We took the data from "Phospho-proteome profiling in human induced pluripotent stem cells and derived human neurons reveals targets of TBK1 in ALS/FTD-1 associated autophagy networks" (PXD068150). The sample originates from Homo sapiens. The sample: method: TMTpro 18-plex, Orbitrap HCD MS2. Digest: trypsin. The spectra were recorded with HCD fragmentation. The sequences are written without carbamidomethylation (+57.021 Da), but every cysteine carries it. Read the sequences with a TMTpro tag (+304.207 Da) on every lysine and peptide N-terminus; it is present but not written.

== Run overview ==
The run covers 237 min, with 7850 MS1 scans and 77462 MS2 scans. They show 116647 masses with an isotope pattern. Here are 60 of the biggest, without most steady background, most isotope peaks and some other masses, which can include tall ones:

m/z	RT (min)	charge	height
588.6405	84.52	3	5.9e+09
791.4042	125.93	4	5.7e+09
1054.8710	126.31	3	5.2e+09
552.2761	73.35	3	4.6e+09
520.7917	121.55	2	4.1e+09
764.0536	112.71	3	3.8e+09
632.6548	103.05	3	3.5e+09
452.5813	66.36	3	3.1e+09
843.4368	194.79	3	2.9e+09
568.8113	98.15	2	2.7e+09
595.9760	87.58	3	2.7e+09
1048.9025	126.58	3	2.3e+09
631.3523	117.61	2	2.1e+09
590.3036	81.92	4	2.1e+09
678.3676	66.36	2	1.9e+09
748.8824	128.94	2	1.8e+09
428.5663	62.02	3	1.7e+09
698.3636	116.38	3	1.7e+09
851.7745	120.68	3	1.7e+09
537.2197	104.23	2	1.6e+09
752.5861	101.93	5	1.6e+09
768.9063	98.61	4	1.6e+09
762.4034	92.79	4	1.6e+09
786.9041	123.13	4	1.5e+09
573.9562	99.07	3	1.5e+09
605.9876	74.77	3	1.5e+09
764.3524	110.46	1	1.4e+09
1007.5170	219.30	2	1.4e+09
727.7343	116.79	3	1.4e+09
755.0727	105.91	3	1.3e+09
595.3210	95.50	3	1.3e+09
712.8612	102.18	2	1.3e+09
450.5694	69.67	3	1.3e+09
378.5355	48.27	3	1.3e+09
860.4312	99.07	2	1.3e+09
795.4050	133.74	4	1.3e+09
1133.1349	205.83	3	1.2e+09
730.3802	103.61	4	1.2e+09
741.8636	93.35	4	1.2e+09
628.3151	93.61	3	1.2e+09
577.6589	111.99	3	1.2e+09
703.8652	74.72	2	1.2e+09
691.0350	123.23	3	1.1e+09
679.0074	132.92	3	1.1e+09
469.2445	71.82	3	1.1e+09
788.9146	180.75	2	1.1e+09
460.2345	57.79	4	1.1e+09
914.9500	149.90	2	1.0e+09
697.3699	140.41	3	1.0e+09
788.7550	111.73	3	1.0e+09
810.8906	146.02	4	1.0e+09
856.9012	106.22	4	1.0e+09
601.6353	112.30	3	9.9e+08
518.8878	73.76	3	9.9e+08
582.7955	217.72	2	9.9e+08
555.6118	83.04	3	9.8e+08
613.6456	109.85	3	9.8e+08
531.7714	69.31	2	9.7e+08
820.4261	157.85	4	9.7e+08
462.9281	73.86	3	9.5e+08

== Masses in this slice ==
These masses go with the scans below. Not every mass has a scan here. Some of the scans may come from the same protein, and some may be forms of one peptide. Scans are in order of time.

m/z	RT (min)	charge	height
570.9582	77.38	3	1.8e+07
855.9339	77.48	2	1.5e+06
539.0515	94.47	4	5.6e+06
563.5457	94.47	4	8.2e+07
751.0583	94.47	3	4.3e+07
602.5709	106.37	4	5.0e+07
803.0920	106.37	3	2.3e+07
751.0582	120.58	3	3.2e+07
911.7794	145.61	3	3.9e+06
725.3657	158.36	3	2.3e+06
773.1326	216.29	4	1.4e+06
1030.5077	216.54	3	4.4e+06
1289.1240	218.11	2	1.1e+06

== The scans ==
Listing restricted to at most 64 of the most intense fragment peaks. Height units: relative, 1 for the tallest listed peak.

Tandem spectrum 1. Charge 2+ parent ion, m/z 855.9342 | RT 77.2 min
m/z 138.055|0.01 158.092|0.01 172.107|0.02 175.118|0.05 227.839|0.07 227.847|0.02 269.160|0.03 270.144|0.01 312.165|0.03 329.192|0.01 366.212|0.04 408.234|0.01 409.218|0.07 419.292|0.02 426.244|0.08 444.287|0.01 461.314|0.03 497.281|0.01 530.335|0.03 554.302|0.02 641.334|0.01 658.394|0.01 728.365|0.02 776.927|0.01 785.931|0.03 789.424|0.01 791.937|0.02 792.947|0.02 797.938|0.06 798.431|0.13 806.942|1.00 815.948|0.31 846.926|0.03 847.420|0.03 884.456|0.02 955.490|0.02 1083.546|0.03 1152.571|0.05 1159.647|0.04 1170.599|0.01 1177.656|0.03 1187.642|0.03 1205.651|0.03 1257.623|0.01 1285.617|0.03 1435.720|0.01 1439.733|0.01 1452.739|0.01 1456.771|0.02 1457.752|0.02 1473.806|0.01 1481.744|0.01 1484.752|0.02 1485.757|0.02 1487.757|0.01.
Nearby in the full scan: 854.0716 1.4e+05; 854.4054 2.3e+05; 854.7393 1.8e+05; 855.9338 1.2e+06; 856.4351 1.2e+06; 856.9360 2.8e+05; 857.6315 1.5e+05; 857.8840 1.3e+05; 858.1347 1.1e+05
Proposed peptides:
#1 RS[Phospho]QAGVSSGAPPGR - very strong
Marked peaks:
m/z 158.092: y1-NH3
m/z 175.118: y1
m/z 312.165: y3-NH3
m/z 329.192: y3
m/z 408.234: y4-H2O
m/z 409.218: y4-NH3
m/z 426.244: y4
m/z 461.314: b1
m/z 497.281: y5
m/z 530.335: b2-H3PO4
m/z 554.302: y6
m/z 641.334: y7
m/z 658.394: b3-H3PO4
m/z 728.365: y8
m/z 806.942: prec-H3PO4++
m/z 846.926: prec-H2O++
m/z 847.420: prec-NH3++
m/z 884.456: y10
m/z 955.490: y11
m/z 1083.546: y12
m/z 1152.571: y13-H3PO4
m/z 1187.642: b10-H3PO4
m/z 1257.623: a10
m/z 1285.617: b10

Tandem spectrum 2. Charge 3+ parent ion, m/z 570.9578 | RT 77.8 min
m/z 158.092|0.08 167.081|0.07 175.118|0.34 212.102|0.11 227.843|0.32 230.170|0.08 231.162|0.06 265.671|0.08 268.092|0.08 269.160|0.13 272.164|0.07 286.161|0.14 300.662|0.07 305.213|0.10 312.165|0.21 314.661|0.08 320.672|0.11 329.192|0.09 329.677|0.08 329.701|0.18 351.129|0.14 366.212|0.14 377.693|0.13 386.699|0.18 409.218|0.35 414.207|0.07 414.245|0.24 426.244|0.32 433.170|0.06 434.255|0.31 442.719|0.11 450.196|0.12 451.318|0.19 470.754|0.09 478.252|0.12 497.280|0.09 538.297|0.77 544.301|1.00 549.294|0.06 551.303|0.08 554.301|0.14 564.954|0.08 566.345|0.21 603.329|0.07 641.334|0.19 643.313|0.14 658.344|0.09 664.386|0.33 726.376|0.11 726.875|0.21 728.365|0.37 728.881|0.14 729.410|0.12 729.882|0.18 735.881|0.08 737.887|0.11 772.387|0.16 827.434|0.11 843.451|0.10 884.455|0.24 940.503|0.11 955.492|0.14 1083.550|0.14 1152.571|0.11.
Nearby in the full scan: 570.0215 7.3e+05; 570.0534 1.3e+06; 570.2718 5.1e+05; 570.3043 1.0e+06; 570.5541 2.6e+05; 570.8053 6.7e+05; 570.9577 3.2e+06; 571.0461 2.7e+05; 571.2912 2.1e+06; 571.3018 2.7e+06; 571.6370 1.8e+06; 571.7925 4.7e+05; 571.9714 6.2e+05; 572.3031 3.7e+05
The same neutral mass as scan 1, in a different charge state. Recurring here: that scan's y4, y5, y6, y7, y8, y10, y11 and y12.
Proposed peptides:
#1 RS[Phospho]QAGVSSGAPPGR - very strong
Marked peaks:
m/z 158.092: y1-NH3
m/z 175.118: y1
m/z 231.162: b1++
m/z 265.671: b2-H3PO4++
m/z 305.213: whole tag
m/z 312.165: y3-NH3
m/z 314.661: b2++
m/z 329.192: y3
m/z 329.701: b3-H3PO4++
m/z 409.218: y4-NH3
m/z 414.207: b4++
m/z 426.244: y4
m/z 442.719: b5++
m/z 478.252: y11++
m/z 497.280: y5
m/z 538.297: prec-H3PO4+++
m/z 554.301: y6
m/z 564.954: prec-H2O+++
m/z 641.334: y7
m/z 643.313: b10++
m/z 728.365: y8
m/z 827.434: y9
m/z 884.455: y10
m/z 955.492: y11
m/z 1083.550: y12
m/z 1152.571: y13-H3PO4
Looks chimeric with: EHSNPNYDK/3 at m/z 571.30, with y1 451.318, y2 566.345, b3 658.344, y3 729.410, b4 772.387, y4 843.451, y5 940.503

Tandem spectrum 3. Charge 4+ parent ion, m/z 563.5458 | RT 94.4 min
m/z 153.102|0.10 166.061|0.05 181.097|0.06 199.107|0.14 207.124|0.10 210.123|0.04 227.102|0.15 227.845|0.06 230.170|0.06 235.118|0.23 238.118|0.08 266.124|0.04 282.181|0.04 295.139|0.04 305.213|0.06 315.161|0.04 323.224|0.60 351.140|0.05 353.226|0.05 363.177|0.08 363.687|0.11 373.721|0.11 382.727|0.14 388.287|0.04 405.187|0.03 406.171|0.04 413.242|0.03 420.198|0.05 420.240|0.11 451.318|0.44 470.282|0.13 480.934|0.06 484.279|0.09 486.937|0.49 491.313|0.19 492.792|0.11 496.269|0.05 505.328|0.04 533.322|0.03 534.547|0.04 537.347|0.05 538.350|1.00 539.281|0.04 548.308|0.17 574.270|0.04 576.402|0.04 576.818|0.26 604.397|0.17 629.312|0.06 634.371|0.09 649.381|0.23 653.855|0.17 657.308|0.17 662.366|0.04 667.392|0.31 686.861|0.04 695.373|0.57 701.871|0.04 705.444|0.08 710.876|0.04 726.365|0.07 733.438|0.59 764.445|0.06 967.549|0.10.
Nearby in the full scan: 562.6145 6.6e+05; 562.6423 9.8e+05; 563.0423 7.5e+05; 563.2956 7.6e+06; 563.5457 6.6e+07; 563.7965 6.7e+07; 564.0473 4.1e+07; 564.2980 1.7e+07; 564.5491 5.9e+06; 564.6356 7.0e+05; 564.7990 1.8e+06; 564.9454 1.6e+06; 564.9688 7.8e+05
Proposed peptides:
#1 VSLEPHQGPGT[Phospho]PESK - very strong
Marked peaks:
m/z 199.107: internal EP-CO
m/z 207.124: internal PH-CO
m/z 227.102: internal EP
m/z 235.118: internal PH
m/z 266.124: internal HQ
m/z 305.213: whole tag
m/z 363.177: internal PHQ
m/z 373.721: y4-H2O++
m/z 382.727: y4++
m/z 420.198: internal PHQG
m/z 451.318: y1
m/z 484.279: b6++
m/z 491.313: b2
m/z 538.350: y2
m/z 548.308: b7++
m/z 574.270: internal PHQGPG
m/z 576.402: a3
m/z 576.818: b8++
m/z 604.397: b3
m/z 649.381: y3-H2O
m/z 653.855: b10++
m/z 667.392: y3
m/z 695.373: b11-H3PO4++
m/z 705.444: a4
m/z 710.876: y11-H3PO4++
m/z 733.438: b4
m/z 764.445: y4
m/z 967.549: b6

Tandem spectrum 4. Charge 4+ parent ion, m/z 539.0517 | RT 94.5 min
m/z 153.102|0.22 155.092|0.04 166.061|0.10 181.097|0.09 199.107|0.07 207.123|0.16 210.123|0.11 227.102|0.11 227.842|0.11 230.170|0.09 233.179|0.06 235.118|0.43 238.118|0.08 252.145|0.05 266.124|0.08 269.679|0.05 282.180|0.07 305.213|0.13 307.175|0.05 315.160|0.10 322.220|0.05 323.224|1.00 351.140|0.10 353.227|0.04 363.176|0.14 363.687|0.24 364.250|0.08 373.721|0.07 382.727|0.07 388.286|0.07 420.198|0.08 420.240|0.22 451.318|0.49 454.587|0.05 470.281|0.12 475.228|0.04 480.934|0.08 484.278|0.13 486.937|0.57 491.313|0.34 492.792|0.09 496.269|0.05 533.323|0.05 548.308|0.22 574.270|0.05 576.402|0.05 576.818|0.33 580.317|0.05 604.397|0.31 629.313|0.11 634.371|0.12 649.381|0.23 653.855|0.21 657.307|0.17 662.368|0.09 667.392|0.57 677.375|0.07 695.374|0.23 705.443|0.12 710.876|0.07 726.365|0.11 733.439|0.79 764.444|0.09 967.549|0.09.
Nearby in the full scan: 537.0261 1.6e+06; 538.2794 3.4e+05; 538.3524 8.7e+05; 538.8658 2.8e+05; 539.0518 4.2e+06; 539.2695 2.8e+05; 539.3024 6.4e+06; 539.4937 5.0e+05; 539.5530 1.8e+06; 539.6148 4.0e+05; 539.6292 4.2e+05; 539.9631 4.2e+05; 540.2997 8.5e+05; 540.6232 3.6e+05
Compared with scan 3, this peptide measures about 97.98 Da lighter. Recurring here: that scan's b6++, b7++, b8++, b10++, y1, y3, y4 and y4++.
Proposed peptides:
#1 VSLEPHQGPGT[Dehydrated]PESK - strong
Marked peaks:
m/z 153.102: internal T[Dehydrated]P-CO
m/z 181.097: internal T[Dehydrated]P
m/z 199.107: internal EP-CO
m/z 207.123: internal PH-CO
m/z 227.102: internal EP
m/z 235.118: internal PH
m/z 238.118: internal PGT[Dehydrated]
m/z 266.124: internal HQ
m/z 269.679: y2++
m/z 305.213: whole tag
m/z 363.176: internal PHQ
m/z 373.721: y4-H2O++
m/z 382.727: y4++
m/z 420.198: internal PHQG
m/z 451.318: y1
m/z 484.278: b6++
m/z 491.313: b2
m/z 548.308: b7++
m/z 574.270: internal PHQGPG
m/z 576.402: a3
m/z 576.818: b8++
m/z 604.397: b3
m/z 649.381: y3-H2O
m/z 653.855: b10++
m/z 667.392: y3
m/z 695.374: b11++
m/z 705.443: a4
m/z 710.876: y11++
m/z 733.439: b4
m/z 764.444: y4
m/z 967.549: b6

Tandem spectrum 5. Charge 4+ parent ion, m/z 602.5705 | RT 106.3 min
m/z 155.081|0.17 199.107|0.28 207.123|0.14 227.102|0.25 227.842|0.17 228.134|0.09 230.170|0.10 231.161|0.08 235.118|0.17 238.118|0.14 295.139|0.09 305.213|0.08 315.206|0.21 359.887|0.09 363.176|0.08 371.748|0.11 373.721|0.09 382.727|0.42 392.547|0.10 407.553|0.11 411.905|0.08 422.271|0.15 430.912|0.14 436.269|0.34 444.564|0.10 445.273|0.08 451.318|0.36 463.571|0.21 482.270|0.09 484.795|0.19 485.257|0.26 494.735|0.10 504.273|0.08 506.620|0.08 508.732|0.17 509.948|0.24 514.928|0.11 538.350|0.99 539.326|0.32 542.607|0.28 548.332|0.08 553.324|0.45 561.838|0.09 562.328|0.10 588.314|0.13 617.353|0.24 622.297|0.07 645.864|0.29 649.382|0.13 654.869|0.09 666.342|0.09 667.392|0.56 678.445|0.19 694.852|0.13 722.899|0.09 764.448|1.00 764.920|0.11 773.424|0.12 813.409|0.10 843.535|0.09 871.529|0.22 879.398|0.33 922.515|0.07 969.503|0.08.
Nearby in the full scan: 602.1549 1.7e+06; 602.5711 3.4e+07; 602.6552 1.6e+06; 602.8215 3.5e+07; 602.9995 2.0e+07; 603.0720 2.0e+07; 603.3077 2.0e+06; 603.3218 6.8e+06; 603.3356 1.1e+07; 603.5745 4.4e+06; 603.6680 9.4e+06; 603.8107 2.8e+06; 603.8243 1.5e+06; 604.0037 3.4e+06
Relative to scan 3, the neutral mass is about 156.10 Da heavier. Shared peaks include scan 3's y1, y2, y3, y4 and y4++.
Proposed peptides:
#1 RVS[Phospho]LEPHQGPGTPESK - very strong
Marked peaks:
m/z 155.081: internal GP
m/z 199.107: internal TP
m/z 207.123: internal PH-CO
m/z 227.102: internal EP
m/z 231.161: b1++
m/z 235.118: internal PH
m/z 305.213: whole tag
m/z 315.206: b3-H3PO4++
m/z 363.176: internal PHQ
m/z 371.748: b4-H3PO4++
m/z 373.721: y4-H2O++
m/z 382.727: y4++
m/z 436.269: b5-H3PO4++
m/z 444.564: b8+++
m/z 451.318: y1
m/z 463.571: b9+++
m/z 484.795: b6-H3PO4++
m/z 485.257: b5++
m/z 514.928: b11+++
m/z 538.350: y2
m/z 553.324: b7-H3PO4++
m/z 617.353: b8-H3PO4++
m/z 645.864: b9-H3PO4++
m/z 649.382: y3-H2O
m/z 666.342: b8++
m/z 667.392: y3
m/z 694.852: b9++
m/z 722.899: b11-H3PO4++
m/z 764.448: y4
m/z 773.424: b12-H3PO4++
m/z 813.409: b12-H2O++
m/z 871.529: b5-H3PO4
m/z 922.515: y6
m/z 969.503: b5

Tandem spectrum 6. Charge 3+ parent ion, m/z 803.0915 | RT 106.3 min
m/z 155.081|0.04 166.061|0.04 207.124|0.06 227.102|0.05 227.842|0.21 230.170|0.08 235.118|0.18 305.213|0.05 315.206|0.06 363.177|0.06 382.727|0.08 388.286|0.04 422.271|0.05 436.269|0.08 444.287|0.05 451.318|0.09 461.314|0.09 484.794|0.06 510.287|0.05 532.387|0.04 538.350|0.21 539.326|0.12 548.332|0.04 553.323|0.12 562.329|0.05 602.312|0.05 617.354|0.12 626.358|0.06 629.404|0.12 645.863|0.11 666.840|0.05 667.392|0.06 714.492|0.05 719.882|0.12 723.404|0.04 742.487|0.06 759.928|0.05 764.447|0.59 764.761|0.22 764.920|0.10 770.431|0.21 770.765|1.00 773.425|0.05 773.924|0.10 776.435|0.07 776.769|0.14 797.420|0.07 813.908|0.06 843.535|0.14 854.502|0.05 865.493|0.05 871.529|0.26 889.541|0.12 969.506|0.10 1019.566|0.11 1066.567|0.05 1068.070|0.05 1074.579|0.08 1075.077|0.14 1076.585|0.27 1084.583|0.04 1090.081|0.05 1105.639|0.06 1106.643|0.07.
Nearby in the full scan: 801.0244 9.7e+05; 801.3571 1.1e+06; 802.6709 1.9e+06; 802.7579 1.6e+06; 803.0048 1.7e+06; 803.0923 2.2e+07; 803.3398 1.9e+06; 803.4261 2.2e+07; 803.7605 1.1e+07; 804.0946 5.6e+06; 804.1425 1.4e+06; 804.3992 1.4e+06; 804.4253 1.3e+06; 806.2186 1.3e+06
The same neutral mass as scan 5, at another charge and at about the same time. Shared peaks include that scan's b5, y1, y2, y3, y4 and y4++.
Proposed peptides:
#1 RVS[Phospho]LEPHQGPGTPESK - very strong
Marked peaks:
m/z 155.081: internal GP
m/z 207.124: internal PH-CO
m/z 227.102: internal EP
m/z 235.118: internal PH
m/z 305.213: whole tag
m/z 315.206: b3-H3PO4++
m/z 363.177: internal PHQ
m/z 382.727: y4++
m/z 436.269: b5-H3PO4++
m/z 451.318: y1
m/z 461.314: b1
m/z 484.794: b6-H3PO4++
m/z 510.287: y7++
m/z 532.387: a2
m/z 538.350: y2
m/z 553.323: b7-H3PO4++
m/z 602.312: b7++
m/z 617.354: b8-H3PO4++
m/z 629.404: b3-H3PO4
m/z 645.863: b9-H3PO4++
m/z 667.392: y3
m/z 719.882: y11++
m/z 742.487: b4-H3PO4
m/z 764.447: y4
m/z 770.431: prec-H3PO4+++
m/z 773.425: b12-H3PO4++
m/z 773.924: b12-H3PO4++ isotope
m/z 797.420: prec-NH3+++
m/z 865.493: y5
m/z 871.529: b5-H3PO4
m/z 969.506: b5
m/z 1019.566: y7
m/z 1066.567: b6
m/z 1076.585: y8
m/z 1105.639: b7-H3PO4
m/z 1106.643: b7-H3PO4 isotope

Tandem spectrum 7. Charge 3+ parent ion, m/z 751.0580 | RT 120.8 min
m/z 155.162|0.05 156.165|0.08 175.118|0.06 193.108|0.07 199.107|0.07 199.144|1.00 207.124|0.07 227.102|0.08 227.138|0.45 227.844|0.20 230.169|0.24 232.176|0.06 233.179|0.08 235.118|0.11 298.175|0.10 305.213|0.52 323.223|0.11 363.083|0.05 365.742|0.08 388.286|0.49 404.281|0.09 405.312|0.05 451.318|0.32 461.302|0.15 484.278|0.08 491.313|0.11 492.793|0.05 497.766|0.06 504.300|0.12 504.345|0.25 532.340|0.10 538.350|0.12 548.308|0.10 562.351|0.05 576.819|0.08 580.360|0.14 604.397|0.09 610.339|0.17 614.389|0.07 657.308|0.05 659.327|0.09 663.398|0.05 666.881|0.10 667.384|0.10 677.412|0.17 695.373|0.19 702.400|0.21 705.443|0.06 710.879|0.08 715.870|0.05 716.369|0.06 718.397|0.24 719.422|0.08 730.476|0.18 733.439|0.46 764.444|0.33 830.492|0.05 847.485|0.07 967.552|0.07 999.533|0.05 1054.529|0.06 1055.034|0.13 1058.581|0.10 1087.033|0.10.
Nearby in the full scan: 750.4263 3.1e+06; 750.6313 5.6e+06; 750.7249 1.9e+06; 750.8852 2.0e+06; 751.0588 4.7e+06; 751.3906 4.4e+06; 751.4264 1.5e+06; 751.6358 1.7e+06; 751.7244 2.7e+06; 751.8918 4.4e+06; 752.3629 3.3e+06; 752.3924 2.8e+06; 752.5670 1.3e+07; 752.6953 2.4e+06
The same neutral mass as scan 3, at another charge, but 26 min later. Recurring here: that scan's b4, b6, b6++, b7++, b8++, y1, y2 and y4.
Proposed peptides:
#1 VSLEPHQGPGT[Phospho]PESK - very strong
Marked peaks:
m/z 305.213: whole tag
m/z 404.281: b1
m/z 451.318: y1
m/z 484.278: b6++
m/z 491.313: b2
m/z 538.350: y2
m/z 548.308: b7++
m/z 576.819: b8++
m/z 604.397: b3
m/z 695.373: b11-H3PO4++
m/z 705.443: a4
m/z 710.879: y11-H3PO4++
m/z 718.397: prec-H3PO4+++
m/z 733.439: b4
m/z 764.444: y4
m/z 830.492: b5
m/z 847.485: y5-H3PO4
m/z 967.552: b6
m/z 1058.581: y8-H3PO4

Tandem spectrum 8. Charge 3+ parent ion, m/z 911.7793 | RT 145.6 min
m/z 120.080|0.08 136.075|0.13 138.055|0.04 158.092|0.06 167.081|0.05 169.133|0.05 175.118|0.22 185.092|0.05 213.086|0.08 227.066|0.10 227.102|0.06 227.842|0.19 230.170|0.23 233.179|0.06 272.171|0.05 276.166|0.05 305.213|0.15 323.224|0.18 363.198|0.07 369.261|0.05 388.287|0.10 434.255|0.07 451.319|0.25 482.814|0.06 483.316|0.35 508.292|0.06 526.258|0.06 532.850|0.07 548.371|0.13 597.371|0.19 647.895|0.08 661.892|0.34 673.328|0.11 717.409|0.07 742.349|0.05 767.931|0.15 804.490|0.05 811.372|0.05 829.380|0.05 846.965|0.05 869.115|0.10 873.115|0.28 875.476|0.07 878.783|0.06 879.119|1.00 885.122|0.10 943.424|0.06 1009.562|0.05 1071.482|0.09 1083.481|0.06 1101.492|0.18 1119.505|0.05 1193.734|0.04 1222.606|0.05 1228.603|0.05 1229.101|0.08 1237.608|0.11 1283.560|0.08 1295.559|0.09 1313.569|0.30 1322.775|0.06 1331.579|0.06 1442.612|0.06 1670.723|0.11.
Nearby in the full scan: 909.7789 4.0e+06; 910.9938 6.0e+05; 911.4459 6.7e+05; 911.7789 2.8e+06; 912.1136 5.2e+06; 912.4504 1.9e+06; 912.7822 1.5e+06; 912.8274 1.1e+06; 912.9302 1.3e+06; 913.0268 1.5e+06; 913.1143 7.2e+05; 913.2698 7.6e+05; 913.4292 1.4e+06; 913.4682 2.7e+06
Proposed peptides:
#1 KLDVEEPDSANSS[Phospho]FYSTR - strong
#2 KLDVEEPDSANS[Phospho]SFYSTR - very weak
The site of the modification is ambiguous.
Marked peaks for the leading candidate:
m/z 120.080: F immonium
m/z 136.075: Y immonium
m/z 158.092: y1-NH3
m/z 175.118: y1
m/z 185.092: internal PD-CO
m/z 213.086: internal PD
m/z 227.102: internal EP
m/z 276.166: y2
m/z 305.213: whole tag
m/z 363.198: y3
m/z 369.261: b1++
m/z 483.316: b3++
m/z 526.258: y4
m/z 532.850: b4++
m/z 597.371: b5++
m/z 661.892: b6++
m/z 673.328: y5
m/z 742.349: y6-H3PO4
m/z 767.931: b8++
m/z 829.380: y7-H3PO4
m/z 846.965: b10++
m/z 879.119: prec-H3PO4+++
m/z 943.424: y8-H3PO4
m/z 1101.492: y10-H3PO4
m/z 1193.734: b5
m/z 1313.569: y12-H3PO4
m/z 1322.775: b6
m/z 1442.612: y13-H3PO4
m/z 1670.723: y15-H3PO4

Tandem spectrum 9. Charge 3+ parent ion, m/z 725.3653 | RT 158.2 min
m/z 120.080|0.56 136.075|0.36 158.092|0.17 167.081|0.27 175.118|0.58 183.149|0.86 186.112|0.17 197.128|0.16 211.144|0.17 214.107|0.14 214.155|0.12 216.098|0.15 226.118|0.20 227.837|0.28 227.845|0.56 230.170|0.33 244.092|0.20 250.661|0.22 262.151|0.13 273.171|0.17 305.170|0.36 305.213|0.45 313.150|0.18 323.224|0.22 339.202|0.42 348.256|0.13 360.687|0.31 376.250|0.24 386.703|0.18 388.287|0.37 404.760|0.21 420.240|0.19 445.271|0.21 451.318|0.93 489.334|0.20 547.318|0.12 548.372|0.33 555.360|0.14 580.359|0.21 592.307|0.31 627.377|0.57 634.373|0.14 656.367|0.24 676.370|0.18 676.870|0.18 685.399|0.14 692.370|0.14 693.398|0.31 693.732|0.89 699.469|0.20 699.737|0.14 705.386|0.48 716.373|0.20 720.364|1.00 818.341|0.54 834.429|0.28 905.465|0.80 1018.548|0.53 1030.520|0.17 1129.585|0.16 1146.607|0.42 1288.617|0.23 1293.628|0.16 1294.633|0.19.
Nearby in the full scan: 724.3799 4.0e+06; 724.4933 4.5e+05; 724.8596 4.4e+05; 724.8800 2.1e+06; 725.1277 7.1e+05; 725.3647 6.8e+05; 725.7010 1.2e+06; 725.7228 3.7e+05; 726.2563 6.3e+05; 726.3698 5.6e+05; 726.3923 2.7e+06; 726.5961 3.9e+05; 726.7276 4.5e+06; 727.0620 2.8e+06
Proposed peptides:
#1 AS[Phospho]M[Oxidation]QPIQIAEGTGITTR - very strong
Marked peaks:
m/z 158.092: y1-NH3
m/z 175.118: y1
m/z 216.098: internal GTG
m/z 305.213: whole tag
m/z 339.202: internal QPI
m/z 348.256: a1
m/z 376.250: b1
m/z 445.271: b2-H3PO4
m/z 547.318: y5
m/z 592.307: b3-H3PO4
m/z 705.386: y7
m/z 720.364: b4-H3PO4
m/z 818.341: b4
m/z 834.429: y8
m/z 905.465: y9
m/z 1018.548: y10
m/z 1129.585: y11-NH3
m/z 1146.607: y11

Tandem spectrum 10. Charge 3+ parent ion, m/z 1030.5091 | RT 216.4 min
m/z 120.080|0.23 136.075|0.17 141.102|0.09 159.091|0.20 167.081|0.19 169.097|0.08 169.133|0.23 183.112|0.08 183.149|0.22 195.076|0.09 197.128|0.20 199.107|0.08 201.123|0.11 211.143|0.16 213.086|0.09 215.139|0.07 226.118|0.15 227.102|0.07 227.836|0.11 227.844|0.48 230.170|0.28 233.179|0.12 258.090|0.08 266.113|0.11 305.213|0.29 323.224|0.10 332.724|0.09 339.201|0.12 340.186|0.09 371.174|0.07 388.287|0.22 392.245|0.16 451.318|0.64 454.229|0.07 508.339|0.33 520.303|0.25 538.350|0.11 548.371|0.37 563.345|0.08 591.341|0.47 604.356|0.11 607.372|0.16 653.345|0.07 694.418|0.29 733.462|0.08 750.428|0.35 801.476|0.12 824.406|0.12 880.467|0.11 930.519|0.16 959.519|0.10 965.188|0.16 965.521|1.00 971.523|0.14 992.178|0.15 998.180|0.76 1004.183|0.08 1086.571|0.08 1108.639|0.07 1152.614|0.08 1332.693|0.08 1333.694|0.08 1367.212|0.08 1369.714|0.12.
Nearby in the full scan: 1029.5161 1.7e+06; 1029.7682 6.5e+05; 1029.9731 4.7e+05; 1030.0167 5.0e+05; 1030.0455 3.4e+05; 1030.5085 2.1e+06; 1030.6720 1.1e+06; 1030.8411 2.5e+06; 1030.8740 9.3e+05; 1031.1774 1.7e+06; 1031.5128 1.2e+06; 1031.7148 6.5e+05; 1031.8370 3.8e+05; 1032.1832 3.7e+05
Proposed peptides:
#1 SQAPLESSLDS[Phospho]LGDVFLDS[Phospho]GRK - moderate
#2 SQAPLES[Phospho]SLDSLGDVFLDS[Phospho]GRK - very weak
#3 SQAPLESS[Phospho]LDSLGDVFLDS[Phospho]GRK - very weak
The site of the modification is ambiguous.
Marked peaks for the leading candidate:
m/z 120.080: F immonium
m/z 305.213: whole tag
m/z 332.724: y3++
m/z 340.186: internal PLE
m/z 392.245: b1
m/z 451.318: y1
m/z 520.303: b2
m/z 563.345: a3
m/z 591.341: b3
m/z 604.356: y8-H3PO4++
m/z 653.345: y8++
m/z 733.462: y4-H3PO4
m/z 801.476: b5
m/z 930.519: b6
m/z 1086.571: b8-H2O
m/z 1108.639: y7-H3PO4
m/z 1332.693: b10
m/z 1333.694: b10 isotope

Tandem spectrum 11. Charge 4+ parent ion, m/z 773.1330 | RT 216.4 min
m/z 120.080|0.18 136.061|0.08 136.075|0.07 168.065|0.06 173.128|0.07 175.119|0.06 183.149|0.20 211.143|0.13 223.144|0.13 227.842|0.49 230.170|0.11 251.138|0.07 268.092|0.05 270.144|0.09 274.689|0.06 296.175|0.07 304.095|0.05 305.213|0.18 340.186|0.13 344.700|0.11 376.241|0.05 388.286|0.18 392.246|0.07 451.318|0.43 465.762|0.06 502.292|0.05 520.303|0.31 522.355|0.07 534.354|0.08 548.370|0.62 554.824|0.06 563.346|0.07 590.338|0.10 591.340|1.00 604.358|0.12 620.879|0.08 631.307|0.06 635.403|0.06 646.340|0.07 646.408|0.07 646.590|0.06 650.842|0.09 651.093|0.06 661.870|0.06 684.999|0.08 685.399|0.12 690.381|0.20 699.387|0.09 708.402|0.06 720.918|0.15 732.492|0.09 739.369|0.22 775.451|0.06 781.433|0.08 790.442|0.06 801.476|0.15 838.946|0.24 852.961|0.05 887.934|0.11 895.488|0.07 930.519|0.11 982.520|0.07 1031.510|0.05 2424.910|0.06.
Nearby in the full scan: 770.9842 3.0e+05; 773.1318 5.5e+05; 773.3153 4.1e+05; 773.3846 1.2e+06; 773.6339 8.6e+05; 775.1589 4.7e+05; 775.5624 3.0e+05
Proposed peptides:
#1 SQAPLESS[Phospho]LDSLGDVFLDS[Phospho]GRK - weak
#2 SQAPLESSLDS[Phospho]LGDVFLDS[Phospho]GRK - very weak
#3 SQAPLES[Phospho]SLDSLGDVFLDS[Phospho]GRK - very weak
The site of the modification is ambiguous.
Marked peaks for the leading candidate:
m/z 120.080: F immonium
m/z 305.213: whole tag
m/z 340.186: internal PLE
m/z 392.246: b1
m/z 451.318: y1
m/z 502.292: b2-H2O
m/z 520.303: b2
m/z 554.824: y7-H3PO4++
m/z 563.346: a3
m/z 591.340: b3
m/z 604.358: y8-H3PO4++
m/z 661.870: y9-H3PO4++
m/z 690.381: y10-H3PO4++
m/z 739.369: y10++
m/z 790.442: y12-H3PO4++
m/z 801.476: b5
m/z 887.934: y13-H2O++
m/z 930.519: b6
m/z 1031.510: y16-H3PO4++

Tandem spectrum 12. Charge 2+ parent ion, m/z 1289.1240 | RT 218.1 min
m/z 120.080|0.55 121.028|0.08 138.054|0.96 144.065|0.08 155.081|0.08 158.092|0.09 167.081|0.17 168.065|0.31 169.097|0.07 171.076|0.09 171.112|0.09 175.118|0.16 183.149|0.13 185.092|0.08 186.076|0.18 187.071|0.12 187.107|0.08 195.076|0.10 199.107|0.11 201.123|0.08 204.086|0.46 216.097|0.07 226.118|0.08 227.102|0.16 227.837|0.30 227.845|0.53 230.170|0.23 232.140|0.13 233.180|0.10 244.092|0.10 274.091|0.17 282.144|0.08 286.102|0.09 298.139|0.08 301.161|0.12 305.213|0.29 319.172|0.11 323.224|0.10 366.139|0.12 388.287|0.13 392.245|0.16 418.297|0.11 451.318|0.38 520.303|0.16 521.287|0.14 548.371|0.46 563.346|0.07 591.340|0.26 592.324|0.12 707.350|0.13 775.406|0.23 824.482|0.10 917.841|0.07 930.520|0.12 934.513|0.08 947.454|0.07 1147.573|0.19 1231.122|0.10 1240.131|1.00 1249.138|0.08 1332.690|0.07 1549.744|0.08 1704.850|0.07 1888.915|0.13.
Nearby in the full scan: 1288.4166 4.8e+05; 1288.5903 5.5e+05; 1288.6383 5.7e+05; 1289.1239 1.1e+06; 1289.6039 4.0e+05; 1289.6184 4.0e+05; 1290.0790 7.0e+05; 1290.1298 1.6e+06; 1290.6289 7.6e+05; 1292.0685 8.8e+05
Proposed peptides:
#1 SQAPLESSLDSLGDVFLDS[Phospho]GR - very strong
Marked peaks:
m/z 120.080: F immonium
m/z 158.092: y1-NH3
m/z 175.118: y1
m/z 232.140: y2
m/z 301.161: y3-H3PO4
m/z 305.213: whole tag
m/z 392.245: b1
m/z 520.303: b2
m/z 563.346: a3
m/z 591.340: b3
m/z 775.406: y7-H3PO4
m/z 930.520: b6
m/z 947.454: y9-H3PO4
m/z 1147.573: y11-H3PO4
m/z 1240.131: prec-H3PO4++
m/z 1332.690: b10
m/z 1549.744: y15-H3PO4
m/z 1704.850: b14
m/z 1888.915: y18-H3PO4

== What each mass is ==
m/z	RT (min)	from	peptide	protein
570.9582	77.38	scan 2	RS[Phospho]QAGVSSGAPPGR	NUMA1
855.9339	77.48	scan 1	RS[Phospho]QAGVSSGAPPGR	NUMA1
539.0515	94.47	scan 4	VSLEPHQGPGT[Dehydrated]PESK	NUMA1
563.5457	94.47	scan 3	VSLEPHQGPGT[Phospho]PESK	NUMA1
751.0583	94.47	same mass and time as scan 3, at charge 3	VSLEPHQGPGT[Phospho]PESK	NUMA1
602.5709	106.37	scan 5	RVS[Phospho]LEPHQGPGTPESK	NUMA1
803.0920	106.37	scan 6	RVS[Phospho]LEPHQGPGTPESK	NUMA1
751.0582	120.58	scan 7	VSLEPHQGPGT[Phospho]PESK	NUMA1
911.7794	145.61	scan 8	KLDVEEPDSANSS[Phospho]FYSTR (site uncertain)	NUMA1
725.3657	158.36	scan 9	AS[Phospho]M[Oxidation]QPIQIAEGTGITTR	NUMA1
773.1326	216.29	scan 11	SQAPLESS[Phospho]LDSLGDVFLDS[Phospho]GRK (site uncertain)	NUMA1
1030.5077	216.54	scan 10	SQAPLESSLDS[Phospho]LGDVFLDS[Phospho]GRK (site uncertain)	NUMA1
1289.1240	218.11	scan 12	SQAPLESSLDSLGDVFLDS[Phospho]GR	NUMA1

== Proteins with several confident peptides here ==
- Scans 1, 2, 3, 4, 5, 6, 7, 8, 9, 10, 11 and 12: 7 peptides of Nuclear mitotic apparatus protein 1 (NUMA1, Q14980). These scans cover residues 1782-1803, 1822-1839, 1886-1899, 1968-1984 and 1989-2004 of its 2115 residues.